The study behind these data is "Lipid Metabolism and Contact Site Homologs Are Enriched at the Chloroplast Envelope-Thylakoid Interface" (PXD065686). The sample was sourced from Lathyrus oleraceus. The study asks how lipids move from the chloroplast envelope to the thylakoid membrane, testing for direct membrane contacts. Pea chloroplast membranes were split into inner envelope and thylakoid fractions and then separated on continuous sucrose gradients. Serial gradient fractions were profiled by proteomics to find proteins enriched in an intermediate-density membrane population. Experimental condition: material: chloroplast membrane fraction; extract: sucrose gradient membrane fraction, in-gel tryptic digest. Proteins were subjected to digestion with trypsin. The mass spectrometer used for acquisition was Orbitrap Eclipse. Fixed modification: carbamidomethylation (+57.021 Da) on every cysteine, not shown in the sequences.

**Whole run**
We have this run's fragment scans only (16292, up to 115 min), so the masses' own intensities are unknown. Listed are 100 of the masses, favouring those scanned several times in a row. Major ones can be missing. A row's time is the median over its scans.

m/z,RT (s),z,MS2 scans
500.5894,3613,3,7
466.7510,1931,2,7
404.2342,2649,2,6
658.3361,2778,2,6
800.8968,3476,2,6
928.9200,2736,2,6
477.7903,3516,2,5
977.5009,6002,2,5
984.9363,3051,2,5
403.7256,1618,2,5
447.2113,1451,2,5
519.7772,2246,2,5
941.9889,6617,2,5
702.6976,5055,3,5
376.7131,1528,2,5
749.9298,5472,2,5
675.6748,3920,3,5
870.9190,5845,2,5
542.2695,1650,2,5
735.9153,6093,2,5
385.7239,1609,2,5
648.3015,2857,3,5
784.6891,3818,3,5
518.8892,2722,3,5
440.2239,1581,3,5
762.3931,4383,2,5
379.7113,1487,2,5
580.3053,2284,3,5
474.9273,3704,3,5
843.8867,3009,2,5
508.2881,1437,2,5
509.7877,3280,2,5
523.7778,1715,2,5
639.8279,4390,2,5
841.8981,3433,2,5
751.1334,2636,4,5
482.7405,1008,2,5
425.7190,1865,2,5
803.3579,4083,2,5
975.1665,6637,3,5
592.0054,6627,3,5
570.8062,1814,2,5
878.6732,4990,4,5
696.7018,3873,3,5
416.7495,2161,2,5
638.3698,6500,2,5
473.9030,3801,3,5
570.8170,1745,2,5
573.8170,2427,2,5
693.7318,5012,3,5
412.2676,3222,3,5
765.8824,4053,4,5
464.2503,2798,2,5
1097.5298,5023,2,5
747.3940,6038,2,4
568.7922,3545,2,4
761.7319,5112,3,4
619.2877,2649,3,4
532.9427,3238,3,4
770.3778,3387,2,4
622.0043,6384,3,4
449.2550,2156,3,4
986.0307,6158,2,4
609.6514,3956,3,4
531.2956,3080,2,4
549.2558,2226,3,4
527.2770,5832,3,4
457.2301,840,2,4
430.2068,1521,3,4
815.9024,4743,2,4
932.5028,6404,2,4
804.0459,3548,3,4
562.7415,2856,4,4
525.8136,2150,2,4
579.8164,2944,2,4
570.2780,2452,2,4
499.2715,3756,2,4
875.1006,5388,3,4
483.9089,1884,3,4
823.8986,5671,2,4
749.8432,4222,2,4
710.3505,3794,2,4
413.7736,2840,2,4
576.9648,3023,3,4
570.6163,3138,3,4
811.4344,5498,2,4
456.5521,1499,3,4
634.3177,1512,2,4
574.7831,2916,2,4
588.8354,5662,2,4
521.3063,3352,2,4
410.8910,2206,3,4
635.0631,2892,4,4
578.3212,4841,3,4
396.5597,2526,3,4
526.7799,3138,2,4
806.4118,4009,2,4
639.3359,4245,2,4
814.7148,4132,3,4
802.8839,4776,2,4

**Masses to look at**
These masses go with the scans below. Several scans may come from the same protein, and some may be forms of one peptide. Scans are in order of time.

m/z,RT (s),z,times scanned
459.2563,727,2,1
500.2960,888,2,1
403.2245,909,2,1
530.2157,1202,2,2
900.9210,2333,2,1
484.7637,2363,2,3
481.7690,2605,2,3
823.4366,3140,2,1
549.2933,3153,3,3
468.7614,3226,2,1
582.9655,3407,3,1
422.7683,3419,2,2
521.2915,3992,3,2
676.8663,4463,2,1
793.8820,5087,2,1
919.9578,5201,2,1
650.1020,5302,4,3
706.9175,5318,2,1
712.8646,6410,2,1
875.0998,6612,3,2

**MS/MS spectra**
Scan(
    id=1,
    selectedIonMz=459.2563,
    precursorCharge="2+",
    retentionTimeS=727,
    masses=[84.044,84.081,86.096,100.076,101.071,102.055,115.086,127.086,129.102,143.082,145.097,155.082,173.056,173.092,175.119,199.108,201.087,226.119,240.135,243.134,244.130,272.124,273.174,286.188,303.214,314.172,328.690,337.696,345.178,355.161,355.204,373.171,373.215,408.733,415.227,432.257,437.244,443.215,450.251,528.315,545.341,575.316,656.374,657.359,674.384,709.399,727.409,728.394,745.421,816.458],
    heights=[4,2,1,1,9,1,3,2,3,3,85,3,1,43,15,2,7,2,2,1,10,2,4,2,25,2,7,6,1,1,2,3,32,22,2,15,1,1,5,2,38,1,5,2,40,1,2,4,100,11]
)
Matched peaks:
175.119 y1 +R
303.214 y2 +K
432.257 y3 +E
545.341 y4 +L
273.174 y4^2
674.384 y5 +E
337.696 y5^2
745.421 y6 +A
373.215 y6^2
816.458 y7 +A
408.733 y7^2
173.092 b2 +TA
244.130 b3 +A
373.171 b4 +E
286.188 y2-NH3
415.227 y3-NH3
528.315 y4-NH3
656.374 y5-H2O
657.359 y5-NH3
328.690 y5-H2O^2
727.409 y6-H2O
728.394 y6-NH3
155.082 b2-H2O
226.119 b3-H2O
355.161 b4-H2O
145.097 a2
345.178 a4
450.251 p-H2O^2
115.086 internal AA-CO
143.082 internal AA
201.087 internal AE
243.134 internal EL
272.124 internal AAE
314.172 internal AEL
443.215 internal AELE
84.044 immonium E-H2O
84.081 immonium K-NH3
86.096 immonium L/I
102.055 immonium E
Best match: TAAELEKR
Certainty: 99%

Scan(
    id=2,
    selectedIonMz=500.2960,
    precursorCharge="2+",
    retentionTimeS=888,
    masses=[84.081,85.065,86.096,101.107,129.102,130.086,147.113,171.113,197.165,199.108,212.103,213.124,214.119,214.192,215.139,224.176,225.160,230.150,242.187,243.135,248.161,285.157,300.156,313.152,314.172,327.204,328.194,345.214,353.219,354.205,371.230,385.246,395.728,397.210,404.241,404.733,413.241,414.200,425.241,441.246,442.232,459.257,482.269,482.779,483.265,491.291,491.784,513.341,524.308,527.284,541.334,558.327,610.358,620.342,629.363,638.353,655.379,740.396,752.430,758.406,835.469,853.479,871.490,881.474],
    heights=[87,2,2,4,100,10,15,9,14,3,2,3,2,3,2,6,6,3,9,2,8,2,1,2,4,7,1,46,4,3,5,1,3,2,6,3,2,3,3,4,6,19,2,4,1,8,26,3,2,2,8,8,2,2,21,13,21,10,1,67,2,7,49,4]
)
Matched peaks:
147.113 y1 +K
248.161 y2 +T
345.214 y3 +P
459.257 y4 +N
558.327 y5 +V
629.363 y6 +A
758.406 y7 +E
871.490 y8 +L
242.187 b2 +KL
371.230 b3 +E
541.334 b5 +AV
655.379 b6 +N
328.194 b6^2
752.430 b7 +P
853.479 b8 +T
129.102 y1-H2O
130.086 y1-NH3
230.150 y2-H2O
327.204 y3-H2O
441.246 y4-H2O
442.232 y4-NH3
740.396 y7-H2O
224.176 b2-H2O
225.160 b2-NH3
353.219 b3-H2O
354.205 b3-NH3
425.241 b4-NH3
213.124 b4-NH3^2
524.308 b5-NH3
638.353 b6-NH3
835.469 b8-H2O
101.107 a1
214.192 a2
513.341 a5
491.291 p-H2O^2
491.784 p-NH3^2
171.113 internal AV
199.108 internal PT
212.103 internal NP
214.119 internal VN
215.139 internal LE-CO
243.135 internal LE
285.157 internal AVN
300.156 internal EAV
313.152 internal NPT
314.172 internal LEA
413.241 internal LEAV
414.200 internal EAVN
84.081 immonium K-NH3
86.096 immonium L/I
Best match: KLEAVNPTK
Certainty: 99%

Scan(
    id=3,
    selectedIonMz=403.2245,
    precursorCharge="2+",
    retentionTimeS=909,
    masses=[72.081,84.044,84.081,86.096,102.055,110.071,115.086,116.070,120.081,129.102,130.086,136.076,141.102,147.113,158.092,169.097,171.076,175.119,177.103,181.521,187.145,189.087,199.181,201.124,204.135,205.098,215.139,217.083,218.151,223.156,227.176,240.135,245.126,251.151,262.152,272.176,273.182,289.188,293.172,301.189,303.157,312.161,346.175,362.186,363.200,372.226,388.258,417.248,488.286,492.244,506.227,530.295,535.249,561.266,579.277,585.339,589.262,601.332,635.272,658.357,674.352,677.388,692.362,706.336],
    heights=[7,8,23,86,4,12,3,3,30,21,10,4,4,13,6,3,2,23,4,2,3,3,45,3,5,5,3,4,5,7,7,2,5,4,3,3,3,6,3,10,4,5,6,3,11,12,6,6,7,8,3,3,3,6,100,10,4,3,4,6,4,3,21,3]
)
Matched peaks:
175.119 y1 +R
262.152 y2 +S
363.200 y3 +T
492.244 y4 +E
579.277 y5 +S
692.362 y6 +L
227.176 b2 +LL
158.092 y1-NH3
245.126 y2-NH3
346.175 y3-NH3
561.266 y5-H2O
674.352 y6-H2O
199.181 a2
171.076 internal TS-H2O
189.087 internal TS
201.124 internal LS
217.083 internal SE
84.044 immonium E-H2O
86.096 immonium L/I
102.055 immonium E
Best match: LLSETSR
Certainty: 99%
Another precursor seems to contribute: FGASAPAGK/2 at m/z 403.21, with y1 147.113, y2 204.135, b2 205.098, y4 372.226, y6 530.295, y7 601.332, y8 658.357

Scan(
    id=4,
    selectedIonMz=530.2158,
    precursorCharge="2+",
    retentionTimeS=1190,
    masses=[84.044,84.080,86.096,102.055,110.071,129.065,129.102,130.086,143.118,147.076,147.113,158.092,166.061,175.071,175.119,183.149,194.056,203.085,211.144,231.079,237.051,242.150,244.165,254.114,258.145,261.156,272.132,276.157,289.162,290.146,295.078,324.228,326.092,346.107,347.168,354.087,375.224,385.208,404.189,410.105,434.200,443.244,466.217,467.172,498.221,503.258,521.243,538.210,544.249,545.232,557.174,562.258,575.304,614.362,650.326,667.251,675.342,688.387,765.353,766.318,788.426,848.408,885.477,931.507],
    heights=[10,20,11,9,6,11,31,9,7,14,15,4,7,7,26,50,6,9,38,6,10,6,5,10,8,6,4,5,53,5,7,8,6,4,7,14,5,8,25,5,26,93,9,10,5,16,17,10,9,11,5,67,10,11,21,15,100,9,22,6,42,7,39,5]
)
Matched peaks: none made
Best match: unknown

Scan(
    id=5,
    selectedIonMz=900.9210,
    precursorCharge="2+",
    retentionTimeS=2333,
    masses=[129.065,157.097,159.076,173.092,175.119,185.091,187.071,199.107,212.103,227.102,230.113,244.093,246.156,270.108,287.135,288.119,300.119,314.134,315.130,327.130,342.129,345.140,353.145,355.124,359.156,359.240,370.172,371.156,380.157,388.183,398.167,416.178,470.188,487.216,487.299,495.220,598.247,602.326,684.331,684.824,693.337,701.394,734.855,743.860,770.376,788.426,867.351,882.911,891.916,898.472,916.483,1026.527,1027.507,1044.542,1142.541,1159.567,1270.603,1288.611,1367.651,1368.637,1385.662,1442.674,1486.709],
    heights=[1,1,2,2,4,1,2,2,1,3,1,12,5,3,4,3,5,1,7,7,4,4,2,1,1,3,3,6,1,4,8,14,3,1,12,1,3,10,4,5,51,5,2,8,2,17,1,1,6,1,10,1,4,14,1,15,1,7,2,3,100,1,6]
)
Matched peaks:
175.119 y1 +R
246.156 y2 +A
359.240 y3 +I
487.299 y4 +Q
602.326 y5 +D
701.394 y6 +V
788.426 y7 +S
916.483 y8 +Q
1044.542 y9 +Q
1159.567 y10 +D
1288.611 y11 +E
1385.662 y12 +P
693.337 y12^2
1486.709 y13 +T
743.860 y13^2
129.065 b2 +GA
244.093 b3 +D
315.130 b4 +A
416.178 b5 +T
898.472 y8-H2O
1026.527 y9-H2O
1027.507 y9-NH3
1142.541 y10-NH3
1270.603 y11-H2O
1367.651 y12-H2O
1368.637 y12-NH3
684.331 y12-H2O^2
684.824 y12-NH3^2
734.855 y13-H2O^2
770.376 y14-H2O^2
398.167 b5-H2O
495.220 b6-H2O
867.351 b9-H2O
287.135 a4
388.183 a5
891.916 p-H2O^2
159.076 internal AD-CO
173.092 internal AT
187.071 internal AD
199.107 internal TP
227.102 internal PE
270.108 internal DAT-H2O
288.119 internal DAT
342.129 internal PED
359.156 internal ADAT
470.188 internal PEDQ
598.247 internal PEDQQ
Best match: GADATPEDQQSVDQIAR
Certainty: 99%

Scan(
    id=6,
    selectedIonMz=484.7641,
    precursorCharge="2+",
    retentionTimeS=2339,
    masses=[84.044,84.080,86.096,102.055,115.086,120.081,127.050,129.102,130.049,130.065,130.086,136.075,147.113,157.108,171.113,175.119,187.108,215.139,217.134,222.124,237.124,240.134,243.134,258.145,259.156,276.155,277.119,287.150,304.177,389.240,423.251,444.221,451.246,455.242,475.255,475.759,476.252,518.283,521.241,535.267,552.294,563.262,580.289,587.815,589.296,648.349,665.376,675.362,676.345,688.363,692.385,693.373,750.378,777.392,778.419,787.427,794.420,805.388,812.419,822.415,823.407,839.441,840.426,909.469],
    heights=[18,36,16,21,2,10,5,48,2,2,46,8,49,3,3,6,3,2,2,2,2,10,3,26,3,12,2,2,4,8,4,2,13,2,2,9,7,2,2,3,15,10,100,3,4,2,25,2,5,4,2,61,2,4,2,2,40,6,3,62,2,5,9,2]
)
Matched peaks:
147.113 y1 +K
276.155 y2 +E
389.240 y3 +L
518.283 y4 +E
812.419 y6 +FF
304.177 b2 +RF
451.246 b3 +F
580.289 b4 +E
693.373 b5 +L
822.415 b6 +E
129.102 y1-H2O
130.086 y1-NH3
258.145 y2-H2O
287.150 b2-NH3
563.262 b4-NH3
675.362 b5-H2O
676.345 b5-NH3
805.388 b6-NH3
423.251 a3
552.294 a4
665.376 a5
794.420 a6
475.759 p-H2O^2
476.252 p-NH3^2
215.139 internal EL-CO
243.134 internal EL
277.119 internal FE
84.044 immonium E-H2O
84.080 immonium K-NH3
86.096 immonium L/I
102.055 immonium E
120.081 immonium F
Best match: RFFELEK
Certainty: 99%

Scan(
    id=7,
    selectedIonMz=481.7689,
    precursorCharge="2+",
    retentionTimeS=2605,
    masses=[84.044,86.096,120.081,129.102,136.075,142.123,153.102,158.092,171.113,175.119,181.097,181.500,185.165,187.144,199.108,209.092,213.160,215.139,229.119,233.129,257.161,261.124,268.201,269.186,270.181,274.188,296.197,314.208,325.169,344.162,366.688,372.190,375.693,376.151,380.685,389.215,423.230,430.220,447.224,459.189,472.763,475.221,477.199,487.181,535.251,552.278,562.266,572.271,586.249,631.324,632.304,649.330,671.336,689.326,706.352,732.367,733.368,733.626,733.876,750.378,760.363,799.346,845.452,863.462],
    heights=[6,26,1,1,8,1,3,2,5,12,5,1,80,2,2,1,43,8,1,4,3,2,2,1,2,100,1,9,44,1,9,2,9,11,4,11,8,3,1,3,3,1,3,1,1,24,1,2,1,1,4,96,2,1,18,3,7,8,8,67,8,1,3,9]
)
Matched peaks:
175.119 y1 +R
274.188 y2 +V
389.215 y3 +D
552.278 y4 +Y
649.330 y5 +P
325.169 y5^2
750.378 y6 +T
375.693 y6^2
863.462 y7 +L
213.160 b2 +VL
314.208 b3 +T
158.092 y1-NH3
257.161 y2-NH3
372.190 y3-NH3
535.251 y4-NH3
631.324 y5-H2O
632.304 y5-NH3
732.367 y6-H2O
366.688 y6-H2O^2
845.452 y7-H2O
423.230 y7-H2O^2
296.197 b3-H2O
671.336 b6-H2O
185.165 a2
472.763 p-H2O^2
171.113 internal TP-CO
181.097 internal TP-H2O
187.144 internal LT-CO
199.108 internal TP
215.139 internal LT
233.129 internal PY-CO
261.124 internal PY
376.151 internal PYD
475.221 internal PYDV
477.199 internal TPYD
86.096 immonium L/I
136.075 immonium Y
Best match: VLTPYDVR
Certainty: 99%

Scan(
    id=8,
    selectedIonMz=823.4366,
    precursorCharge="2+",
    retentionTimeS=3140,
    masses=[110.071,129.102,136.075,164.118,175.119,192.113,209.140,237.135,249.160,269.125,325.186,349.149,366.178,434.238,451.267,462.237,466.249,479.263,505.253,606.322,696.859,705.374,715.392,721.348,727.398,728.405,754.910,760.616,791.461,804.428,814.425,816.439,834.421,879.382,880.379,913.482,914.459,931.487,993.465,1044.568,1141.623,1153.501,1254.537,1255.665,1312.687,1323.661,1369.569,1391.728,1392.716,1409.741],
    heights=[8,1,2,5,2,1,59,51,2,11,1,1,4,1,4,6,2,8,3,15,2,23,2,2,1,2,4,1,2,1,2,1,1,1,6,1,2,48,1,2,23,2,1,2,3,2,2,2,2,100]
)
Matched peaks:
175.119 y1 +R
606.322 y6
721.348 y7 +D
931.487 y9 +PL
466.249 y9^2
1044.568 y10 +I
1141.623 y11 +P
1255.665 y12 +N
1312.687 y13 +G
1409.741 y14 +P
705.374 y14^2
754.910 y15^2 +V
237.135 b2 +HV
505.253 b5 +PGN
715.392 b7 +PI
913.482 y9-H2O
914.459 y9-NH3
1391.728 y14-H2O
1392.716 y14-NH3
696.859 y14-NH3^2
209.140 a2
269.125 internal PGN
325.186 internal NPI
366.178 internal PGNP
479.263 internal PGNPI
110.071 immonium H
Best match: HVPGNPIPLDASVSSR
Certainty: 99%

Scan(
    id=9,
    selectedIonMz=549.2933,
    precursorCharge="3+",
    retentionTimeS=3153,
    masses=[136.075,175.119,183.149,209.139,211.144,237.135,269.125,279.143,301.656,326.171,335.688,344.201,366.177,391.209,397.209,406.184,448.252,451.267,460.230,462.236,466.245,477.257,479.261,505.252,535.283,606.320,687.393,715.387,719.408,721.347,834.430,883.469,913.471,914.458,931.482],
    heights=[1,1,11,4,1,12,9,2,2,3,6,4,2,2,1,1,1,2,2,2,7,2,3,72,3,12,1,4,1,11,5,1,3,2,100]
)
The same neutral mass as scan 8, in a different charge state and at about the same time. Shared peaks include scan 8's b2, b5, b7, y1, y6, y7, y9 and y9^2.
Matched peaks:
175.119 y1 +R
448.252 y4 +VSS
535.283 y5 +S
606.320 y6 +A
721.347 y7 +D
834.430 y8 +L
931.482 y9 +P
466.245 y9^2
237.135 b2 +HV
391.209 b4 +PG
505.252 b5 +N
301.656 b6^2 +P
715.387 b7 +I
913.471 y9-H2O
914.458 y9-NH3
209.139 a2
477.257 a5
687.393 a7
183.149 internal PI-CO
211.144 internal PI
269.125 internal PGN
326.171 internal PLD
366.177 internal PGNP
397.209 internal PLDA
479.261 internal PGNPI
Best match: HVPGNPIPLDASVSSR
Certainty: 99%

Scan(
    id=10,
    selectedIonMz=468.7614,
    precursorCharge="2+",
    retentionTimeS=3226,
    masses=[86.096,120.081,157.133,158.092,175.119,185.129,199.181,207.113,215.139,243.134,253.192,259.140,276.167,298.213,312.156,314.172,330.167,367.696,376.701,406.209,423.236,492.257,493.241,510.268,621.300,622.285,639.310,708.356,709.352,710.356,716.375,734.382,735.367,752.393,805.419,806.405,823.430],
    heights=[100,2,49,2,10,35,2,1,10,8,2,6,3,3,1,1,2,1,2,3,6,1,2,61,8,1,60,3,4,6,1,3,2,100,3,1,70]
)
Matched peaks:
175.119 y1 +R
276.167 y2 +T
423.236 y3 +F
510.268 y4 +S
639.310 y5 +E
752.393 y6 +L
376.701 y6^2
823.430 y7 +A
185.129 b2 +IA
298.213 b3 +L
158.092 y1-NH3
259.140 y2-NH3
406.209 y3-NH3
492.257 y4-H2O
493.241 y4-NH3
621.300 y5-H2O
622.285 y5-NH3
734.382 y6-H2O
735.367 y6-NH3
367.696 y6-H2O^2
805.419 y7-H2O
806.405 y7-NH3
157.133 a2
215.139 internal LE-CO
243.134 internal LE
312.156 internal LES-H2O
314.172 internal ALE
330.167 internal LES
86.096 immonium L/I
120.081 immonium F
Best match: IALESFTR
Certainty: 99%

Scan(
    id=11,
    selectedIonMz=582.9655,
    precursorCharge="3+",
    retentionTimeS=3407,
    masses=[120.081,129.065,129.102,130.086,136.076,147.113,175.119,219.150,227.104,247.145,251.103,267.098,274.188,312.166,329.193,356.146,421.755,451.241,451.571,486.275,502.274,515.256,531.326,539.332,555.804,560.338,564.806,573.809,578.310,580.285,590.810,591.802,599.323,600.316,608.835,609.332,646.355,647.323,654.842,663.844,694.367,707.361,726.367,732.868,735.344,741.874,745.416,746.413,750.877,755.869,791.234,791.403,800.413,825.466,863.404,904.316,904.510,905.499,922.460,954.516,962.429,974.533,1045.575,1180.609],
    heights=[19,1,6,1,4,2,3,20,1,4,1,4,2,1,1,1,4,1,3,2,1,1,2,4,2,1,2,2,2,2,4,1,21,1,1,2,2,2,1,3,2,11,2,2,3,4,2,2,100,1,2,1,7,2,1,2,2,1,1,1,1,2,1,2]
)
Matched peaks:
175.119 y1 +R
329.193 y3 +PG
539.332 y5 +PL
421.755 y7^2 +FR
486.275 y8^2 +E
599.323 y10^2 +PE
663.844 y11^2 +E
707.361 y12^2 +S
750.877 y13^2 +S
800.413 y14^2 +V
247.145 b2 +FV
312.166 y3-NH3
954.516 y8-NH3
1180.609 y10-NH3
590.810 y10-NH3^2
654.842 y11-H2O^2
741.874 y13-H2O^2
791.403 y14-H2O^2
219.150 a2
227.104 internal EP
356.146 internal EPE
120.081 immonium F
Best match: FVSSEPEEFRPLPGR
Certainty: 99%

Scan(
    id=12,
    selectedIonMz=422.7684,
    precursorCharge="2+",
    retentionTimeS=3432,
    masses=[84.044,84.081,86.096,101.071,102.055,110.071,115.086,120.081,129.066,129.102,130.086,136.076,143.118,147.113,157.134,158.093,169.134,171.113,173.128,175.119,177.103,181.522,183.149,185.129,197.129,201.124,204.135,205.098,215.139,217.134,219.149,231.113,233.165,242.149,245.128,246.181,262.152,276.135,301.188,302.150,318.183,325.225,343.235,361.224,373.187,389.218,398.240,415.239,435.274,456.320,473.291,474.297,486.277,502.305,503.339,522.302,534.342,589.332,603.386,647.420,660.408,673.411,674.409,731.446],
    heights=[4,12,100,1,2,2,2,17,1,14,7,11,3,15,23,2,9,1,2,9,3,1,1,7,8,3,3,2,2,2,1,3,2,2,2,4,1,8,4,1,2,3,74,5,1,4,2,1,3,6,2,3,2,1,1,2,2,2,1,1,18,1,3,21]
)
Matched peaks:
147.113 y1 +K
246.181 y2 +V
343.235 y3 +P
456.320 y4 +I
603.386 y5 +F
660.408 y6 +G
731.446 y7 +A
185.129 b2 +IA
242.149 b3 +G
389.218 b4 +F
502.305 b5 +I
129.102 y1-H2O
130.086 y1-NH3
325.225 y3-H2O
157.134 a2
361.224 a4
101.071 internal AG-CO
129.066 internal AG
169.134 internal PV-CO
177.103 internal GF-CO
197.129 internal PV
205.098 internal GF
276.135 internal AGF
318.183 internal GFI
84.081 immonium K-NH3
86.096 immonium L/I
120.081 immonium F
Best match: IAGFIPVK
Certainty: 99%

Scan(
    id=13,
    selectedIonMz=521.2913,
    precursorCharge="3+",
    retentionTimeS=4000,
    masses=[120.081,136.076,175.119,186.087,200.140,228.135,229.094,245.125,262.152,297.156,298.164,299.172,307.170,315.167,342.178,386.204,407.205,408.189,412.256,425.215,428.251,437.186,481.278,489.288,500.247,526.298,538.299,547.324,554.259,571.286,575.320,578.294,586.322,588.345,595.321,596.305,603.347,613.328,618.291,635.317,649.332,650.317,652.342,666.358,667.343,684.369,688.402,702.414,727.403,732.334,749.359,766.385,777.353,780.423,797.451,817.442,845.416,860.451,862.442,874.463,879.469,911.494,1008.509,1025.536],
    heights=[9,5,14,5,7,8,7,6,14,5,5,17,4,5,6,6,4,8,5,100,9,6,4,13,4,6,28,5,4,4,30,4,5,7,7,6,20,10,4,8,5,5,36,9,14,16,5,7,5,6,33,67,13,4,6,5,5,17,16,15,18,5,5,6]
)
Matched peaks:
603.347 y5
702.414 y6 +V
817.442 y7 +D
874.463 y8 +G
315.167 b3 +KGE
428.251 b4 +L
575.320 b5 +F
688.402 b6 +L
860.451 b8 +GD
586.322 y5-NH3
297.156 b3-H2O
547.324 a5
120.081 immonium F
Best match: KGELFLGDVNTQLK
Certainty: 99%

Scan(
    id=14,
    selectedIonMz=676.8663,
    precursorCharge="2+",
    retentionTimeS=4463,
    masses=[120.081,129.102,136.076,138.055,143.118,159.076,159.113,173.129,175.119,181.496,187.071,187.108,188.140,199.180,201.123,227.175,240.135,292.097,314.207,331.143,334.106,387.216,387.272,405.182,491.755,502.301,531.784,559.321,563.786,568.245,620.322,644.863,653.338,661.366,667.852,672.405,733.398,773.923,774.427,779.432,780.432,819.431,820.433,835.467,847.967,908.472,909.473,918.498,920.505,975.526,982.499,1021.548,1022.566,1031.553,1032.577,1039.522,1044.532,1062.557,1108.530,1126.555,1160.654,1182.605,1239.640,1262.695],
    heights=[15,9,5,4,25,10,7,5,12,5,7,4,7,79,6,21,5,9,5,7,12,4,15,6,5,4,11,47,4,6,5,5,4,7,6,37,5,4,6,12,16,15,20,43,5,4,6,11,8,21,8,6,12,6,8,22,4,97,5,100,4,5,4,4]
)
Matched peaks:
175.119 y1 +R
387.272 y3 +IV
502.301 y4 +D
559.321 y5 +G
672.405 y6 +L
835.467 y7 +Y
982.499 y8 +M(ox)
491.755 y8^2
1039.522 y9 +G
1126.555 y10 +S
563.786 y10^2
1239.640 y11 +I
620.322 y11^2
227.175 b2 +II
314.207 b3 +S
918.498 y8-CH4SO
975.526 y9-CH4SO
1062.557 y10-CH4SO
531.784 y10-CH4SO^2
199.180 a2
644.863 p-CH4SO^2
173.129 internal IS-CO
201.123 internal IS
292.097 internal SGM(ox)
405.182 internal ISGM(ox)
136.076 immonium Y
Best match: IISGM(ox)YLGDIVR
Certainty: 98%

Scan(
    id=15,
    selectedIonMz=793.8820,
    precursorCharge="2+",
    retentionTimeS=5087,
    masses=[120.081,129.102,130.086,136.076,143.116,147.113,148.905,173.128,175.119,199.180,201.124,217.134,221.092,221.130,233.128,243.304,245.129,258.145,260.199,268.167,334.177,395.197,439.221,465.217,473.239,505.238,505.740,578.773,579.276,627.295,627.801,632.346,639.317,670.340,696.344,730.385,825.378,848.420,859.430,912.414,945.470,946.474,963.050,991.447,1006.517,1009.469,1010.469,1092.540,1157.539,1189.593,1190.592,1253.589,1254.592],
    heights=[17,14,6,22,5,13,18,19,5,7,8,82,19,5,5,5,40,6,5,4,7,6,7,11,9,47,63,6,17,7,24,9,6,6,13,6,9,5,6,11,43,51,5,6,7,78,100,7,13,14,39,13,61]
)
Matched peaks:
147.113 y1 +K
395.197 y3 +TM(ox)
639.317 y5 +PF
696.344 y6 +G
825.378 y7 +E
912.414 y8 +S
1009.469 y9 +P
505.238 y9^2
578.773 y10^2 +F
1253.589 y11 +P
627.295 y11^2
221.092 b2 +YG
334.177 b3 +I
129.102 y1-H2O
130.086 y1-NH3
848.420 y8-CH4SO
945.470 y9-CH4SO
991.447 y9-H2O
473.239 y9-CH4SO^2
1092.540 y10-CH4SO
1189.593 y11-CH4SO
268.167 internal GIP
120.081 immonium F
136.076 immonium Y
946.474 y9-CH4SO 13C
Best match: YGIPFPSEGPFTM(ox)K
Certainty: 99%

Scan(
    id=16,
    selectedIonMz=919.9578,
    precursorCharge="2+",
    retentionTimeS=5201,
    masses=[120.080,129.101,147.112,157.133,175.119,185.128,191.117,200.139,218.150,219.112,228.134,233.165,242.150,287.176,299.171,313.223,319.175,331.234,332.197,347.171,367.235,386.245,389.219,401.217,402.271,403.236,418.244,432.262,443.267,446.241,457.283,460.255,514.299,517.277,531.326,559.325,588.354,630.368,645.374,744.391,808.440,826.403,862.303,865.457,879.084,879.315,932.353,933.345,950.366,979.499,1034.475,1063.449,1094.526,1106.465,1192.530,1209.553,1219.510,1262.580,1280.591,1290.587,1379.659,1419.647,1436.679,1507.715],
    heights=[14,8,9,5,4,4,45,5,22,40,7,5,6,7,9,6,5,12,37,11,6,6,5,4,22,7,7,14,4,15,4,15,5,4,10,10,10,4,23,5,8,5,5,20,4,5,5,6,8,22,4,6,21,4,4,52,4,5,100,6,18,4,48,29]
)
Matched peaks:
147.112 y1 +K
218.150 y2 +A
331.234 y3 +I
402.271 y4 +A
588.354 y5 +W
645.374 y6 +G
808.440 y7 +Y
865.457 y8 +G
979.499 y9 +N
1094.526 y10 +D
1209.553 y11 +D
1280.591 y12 +A
1379.659 y13 +V
1436.679 y14 +G
1507.715 y15 +A
219.112 b2 +AF
332.197 b3 +I
403.236 b4 +A
460.255 b5 +G
559.325 b6 +V
129.101 y1-H2O
200.139 y2-H2O
313.223 y3-H2O
1192.530 y11-NH3
1262.580 y12-H2O
191.117 a2
432.262 a5
531.326 a6
157.133 internal IA-CO
185.128 internal IA
228.134 internal AGV
242.150 internal IAG
299.171 internal AGVA
389.219 internal FIAG
120.080 immonium F
Best match: AFIAGVADDNGYGWAIAK
Certainty: 99%

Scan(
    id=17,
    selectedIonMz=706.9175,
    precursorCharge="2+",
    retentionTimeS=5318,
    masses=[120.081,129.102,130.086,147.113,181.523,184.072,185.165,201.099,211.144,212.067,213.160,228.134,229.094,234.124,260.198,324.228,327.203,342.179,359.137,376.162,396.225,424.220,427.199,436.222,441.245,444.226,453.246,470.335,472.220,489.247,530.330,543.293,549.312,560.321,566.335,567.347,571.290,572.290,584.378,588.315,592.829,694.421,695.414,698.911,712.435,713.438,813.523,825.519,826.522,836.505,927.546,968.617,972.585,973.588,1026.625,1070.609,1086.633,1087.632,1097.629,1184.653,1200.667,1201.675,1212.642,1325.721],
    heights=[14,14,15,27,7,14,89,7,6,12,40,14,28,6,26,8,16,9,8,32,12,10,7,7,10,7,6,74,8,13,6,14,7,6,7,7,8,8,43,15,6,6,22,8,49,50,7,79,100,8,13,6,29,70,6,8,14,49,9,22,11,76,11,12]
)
Matched peaks:
147.113 y1 +K
260.198 y2 +L
470.335 y4 +PL
584.378 y5 +N
712.435 y6 +Q
825.519 y7 +L
972.585 y8 +F
1086.633 y9 +N
1200.667 y10 +N
213.160 b2 +VL
327.203 b3 +N
441.245 b4 +N
588.315 b5 +F
129.102 y1-H2O
130.086 y1-NH3
567.347 y5-NH3
695.414 y6-NH3
424.220 b4-NH3
571.290 b5-NH3
185.165 a2
560.321 a5
201.099 internal NN-CO
211.144 internal PL
228.134 internal LN
229.094 internal NN
324.228 internal PLL
342.179 internal LNN
376.162 internal NNF
453.246 internal LQNP
489.247 internal LNNF
120.081 immonium F
Best match: VLNNFLQNPLLK
Certainty: 99%

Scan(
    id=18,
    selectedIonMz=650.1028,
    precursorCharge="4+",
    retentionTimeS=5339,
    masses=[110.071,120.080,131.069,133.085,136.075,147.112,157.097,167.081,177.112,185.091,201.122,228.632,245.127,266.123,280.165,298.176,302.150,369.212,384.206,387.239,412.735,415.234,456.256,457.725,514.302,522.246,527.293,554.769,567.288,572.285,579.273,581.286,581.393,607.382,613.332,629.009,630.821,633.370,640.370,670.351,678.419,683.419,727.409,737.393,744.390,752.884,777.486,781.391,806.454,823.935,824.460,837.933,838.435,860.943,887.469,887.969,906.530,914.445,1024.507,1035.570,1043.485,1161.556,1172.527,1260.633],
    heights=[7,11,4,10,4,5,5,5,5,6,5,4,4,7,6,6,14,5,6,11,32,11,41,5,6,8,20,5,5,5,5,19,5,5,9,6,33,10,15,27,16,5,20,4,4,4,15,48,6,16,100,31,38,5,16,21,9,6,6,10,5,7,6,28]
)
Matched peaks:
456.256 y4
228.632 y4^2
527.293 y5 +A
727.409 y7 +SL
824.460 y8 +P
412.735 y8^2
266.123 b2 +HQ
1024.507 b9
1161.556 b10 +H
581.286 b10^2
1260.633 b11 +V
630.821 b11^2
752.884 b13^2 +PF
781.391 b14^2 +G
837.933 b15^2 +I
887.469 b16^2 +V
806.454 y8-H2O
572.285 b10-H2O^2
157.097 internal PS-CO
167.081 internal PS-H2O
185.091 internal PS
201.122 internal LS
245.127 internal PF
280.165 internal PSL-H2O
298.176 internal PSL
302.150 internal PFG
369.212 internal PSLA
415.234 internal PFGI
514.302 internal PFGIV
110.071 immonium H
120.080 immonium F
838.435 b15^2 13C
887.969 b16^2 13C
Best match: HQQLSELTSHVPFGIVPSLAPSPR
Certainty: 99%

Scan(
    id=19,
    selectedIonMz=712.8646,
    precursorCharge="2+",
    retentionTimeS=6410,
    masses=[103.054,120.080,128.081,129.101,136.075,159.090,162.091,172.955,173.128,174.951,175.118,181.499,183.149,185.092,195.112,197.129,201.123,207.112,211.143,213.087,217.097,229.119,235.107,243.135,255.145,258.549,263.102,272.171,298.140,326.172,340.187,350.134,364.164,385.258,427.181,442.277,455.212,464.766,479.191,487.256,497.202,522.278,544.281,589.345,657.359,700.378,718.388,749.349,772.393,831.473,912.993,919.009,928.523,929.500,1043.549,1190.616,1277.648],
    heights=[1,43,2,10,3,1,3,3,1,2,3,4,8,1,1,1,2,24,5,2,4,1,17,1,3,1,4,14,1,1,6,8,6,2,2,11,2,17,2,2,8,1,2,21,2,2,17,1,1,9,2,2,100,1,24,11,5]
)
Matched peaks:
175.118 y1 +R
272.171 y2 +P
385.258 y3 +I
442.277 y4 +G
589.345 y5 +F
718.388 y6 +E
831.473 y7 +L
928.523 y8 +P
464.766 y8^2
1043.549 y9 +D
522.278 y9^2
1190.616 y10 +F
1277.648 y11 +S
235.107 b2 +FS
497.202 b4 +FD
255.145 y2-NH3
700.378 y6-H2O
217.097 b2-H2O
364.164 b3-H2O
479.191 b4-H2O
207.112 a2
183.149 internal PL-CO
185.092 internal DP-CO
211.143 internal PL
213.087 internal DP
243.135 internal LE
263.102 internal FD
326.172 internal DPL
340.187 internal PLE
350.134 internal SFD
455.212 internal DPLE
487.256 internal PLEF
657.359 internal PLEFGI
120.080 immonium F
Best match: FSFDPLEFGIPR
Certainty: 99%

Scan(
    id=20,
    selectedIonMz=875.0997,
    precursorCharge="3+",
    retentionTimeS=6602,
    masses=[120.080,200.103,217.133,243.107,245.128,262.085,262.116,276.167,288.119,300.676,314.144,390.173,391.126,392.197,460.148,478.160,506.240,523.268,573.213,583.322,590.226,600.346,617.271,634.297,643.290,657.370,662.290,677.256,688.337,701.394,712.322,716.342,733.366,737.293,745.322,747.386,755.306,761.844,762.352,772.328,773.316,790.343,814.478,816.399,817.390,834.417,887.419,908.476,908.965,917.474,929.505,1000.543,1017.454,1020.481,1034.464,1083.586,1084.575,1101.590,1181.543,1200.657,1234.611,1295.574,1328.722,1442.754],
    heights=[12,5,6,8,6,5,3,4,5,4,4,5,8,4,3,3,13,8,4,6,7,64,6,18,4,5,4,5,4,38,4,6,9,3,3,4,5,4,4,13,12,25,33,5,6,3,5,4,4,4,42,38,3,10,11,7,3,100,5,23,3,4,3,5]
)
Matched peaks:
276.167 y2 +TR
600.346 y5 +PLN
300.676 y5^2
701.394 y6 +T
814.478 y7 +L
929.505 y8 +D
1000.543 y9 +A
1101.590 y10 +T
1200.657 y11 +V
1328.722 y12 +Q
1442.754 y13 +N
917.474 y16^2 +PFF
200.103 b2 +AQ
314.144 b3 +N
590.226 b5 +M(ox)E
677.256 b6 +S
790.343 b7 +L
1034.464 b9 +PF
1295.574 b11 +FN
583.322 y5-NH3
1083.586 y10-H2O
908.476 y16-H2O^2
908.965 y16-NH3^2
772.328 b7-H2O
773.316 b7-NH3
217.133 internal PF-CO
243.107 internal QN
245.128 internal PF
262.085 internal NM(ox)
262.116 internal FN
288.119 internal TAD
391.126 internal NM(ox)E
392.197 internal PFF
478.160 internal NM(ox)ES
506.240 internal PFFN
634.297 internal PFFNQ
733.366 internal PFFNQV
120.080 immonium F
Best match: AQNM(ox)ESLPFFNQVTADLTPLNTR
Certainty: 99%

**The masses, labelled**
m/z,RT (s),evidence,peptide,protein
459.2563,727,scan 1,TAAELEKR,Protein RETICULATA-RELATED 4 (A0A9D5A168)
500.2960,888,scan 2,KLEAVNPTK,Plastid-lipid-associated protein 4 (A0A9D5BRU4)
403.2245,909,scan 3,LLSETSR,"Enoyl-[acyl-carrier-protein] reductase [NADH], chloroplastic (A0A9D4Y040)"
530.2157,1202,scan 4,unassigned,-
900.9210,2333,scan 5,GADATPEDQQSVDQIAR,Plastid-lipid-associated protein 4 (A0A9D5BRU4)
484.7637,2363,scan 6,RFFELEK,Protein RETICULATA-RELATED 4 (A0A9D5A168)
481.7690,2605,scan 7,VLTPYDVR,"Protein TRIGALACTOSYLDIACYLGLYCEROL 4, chloroplastic (A0A9D5AVA2)"
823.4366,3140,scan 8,HVPGNPIPLDASVSSR,"Protein TRIGALACTOSYLDIACYLGLYCEROL 4, chloroplastic (A0A9D5AVA2)"
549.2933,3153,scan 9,HVPGNPIPLDASVSSR,"Protein TRIGALACTOSYLDIACYLGLYCEROL 4, chloroplastic (A0A9D5AVA2)"
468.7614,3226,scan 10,IALESFTR,"Protein TRIGALACTOSYLDIACYLGLYCEROL 4, chloroplastic (A0A9D5AVA2)"
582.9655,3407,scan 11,FVSSEPEEFRPLPGR,Phosphotransferase (A0A9D4YPW2)
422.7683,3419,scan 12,IAGFIPVK,Plastid-lipid-associated protein 4 (A0A9D5BRU4)
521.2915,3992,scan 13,KGELFLGDVNTQLK,POR1
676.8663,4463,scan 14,IISGM(ox)YLGDIVR,Phosphotransferase (A0A9D4YPW2)
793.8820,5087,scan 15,YGIPFPSEGPFTM(ox)K,indole-3-pyruvate monooxygenase (A0A9D5AZU3)
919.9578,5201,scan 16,AFIAGVADDNGYGWAIAK,"Enoyl-[acyl-carrier-protein] reductase [NADH], chloroplastic (A0A9D4Y040)"
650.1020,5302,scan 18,HQQLSELTSHVPFGIVPSLAPSPR,"Protein TRIGALACTOSYLDIACYLGLYCEROL 4, chloroplastic (A0A9D5AVA2)"
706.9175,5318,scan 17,VLNNFLQNPLLK,Uncharacterized protein (A0A9D4YID1)
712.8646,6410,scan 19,FSFDPLEFGIPR,anthranilate phosphoribosyltransferase (A0A9D4WSN1)
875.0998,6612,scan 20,AQNM(ox)ESLPFFNQVTADLTPLNTR,Plastid-lipid-associated protein 4 (A0A9D5BRU4)

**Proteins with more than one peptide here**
- Scans 1 and 6: 2 peptides of Protein RETICULATA-RELATED 4 (KIW84_074924, A0A9D5A168). These scans cover residues 132-138 and 177-184 of its 380 residues.
- Scans 2, 5, 12 and 20: 4 peptides of Plastid-lipid-associated protein 4 (KIW84_015819, A0A9D5BRU4). These scans cover residues 91-116, 163-185 and 196-203 of its 245 residues.
- Scans 3 and 16: 2 peptides of Enoyl-[acyl-carrier-protein] reductase [NADH], chloroplastic (KIW84_034698, A0A9D4Y040). These scans cover residues 94-111 and 219-225 of its 390 residues.
- Scans 7, 8, 9, 10 and 18: 4 peptides of Protein TRIGALACTOSYLDIACYLGLYCEROL 4, chloroplastic (KIW84_046252, A0A9D5AVA2). These scans cover residues 29-44, 48-71, 278-285 and 415-422 of its 467 residues.
- Scans 11 and 14: 2 peptides of Phosphotransferase (KIW84_011206, A0A9D4YPW2). These scans cover residues 152-166 and 315-326 of its 496 residues.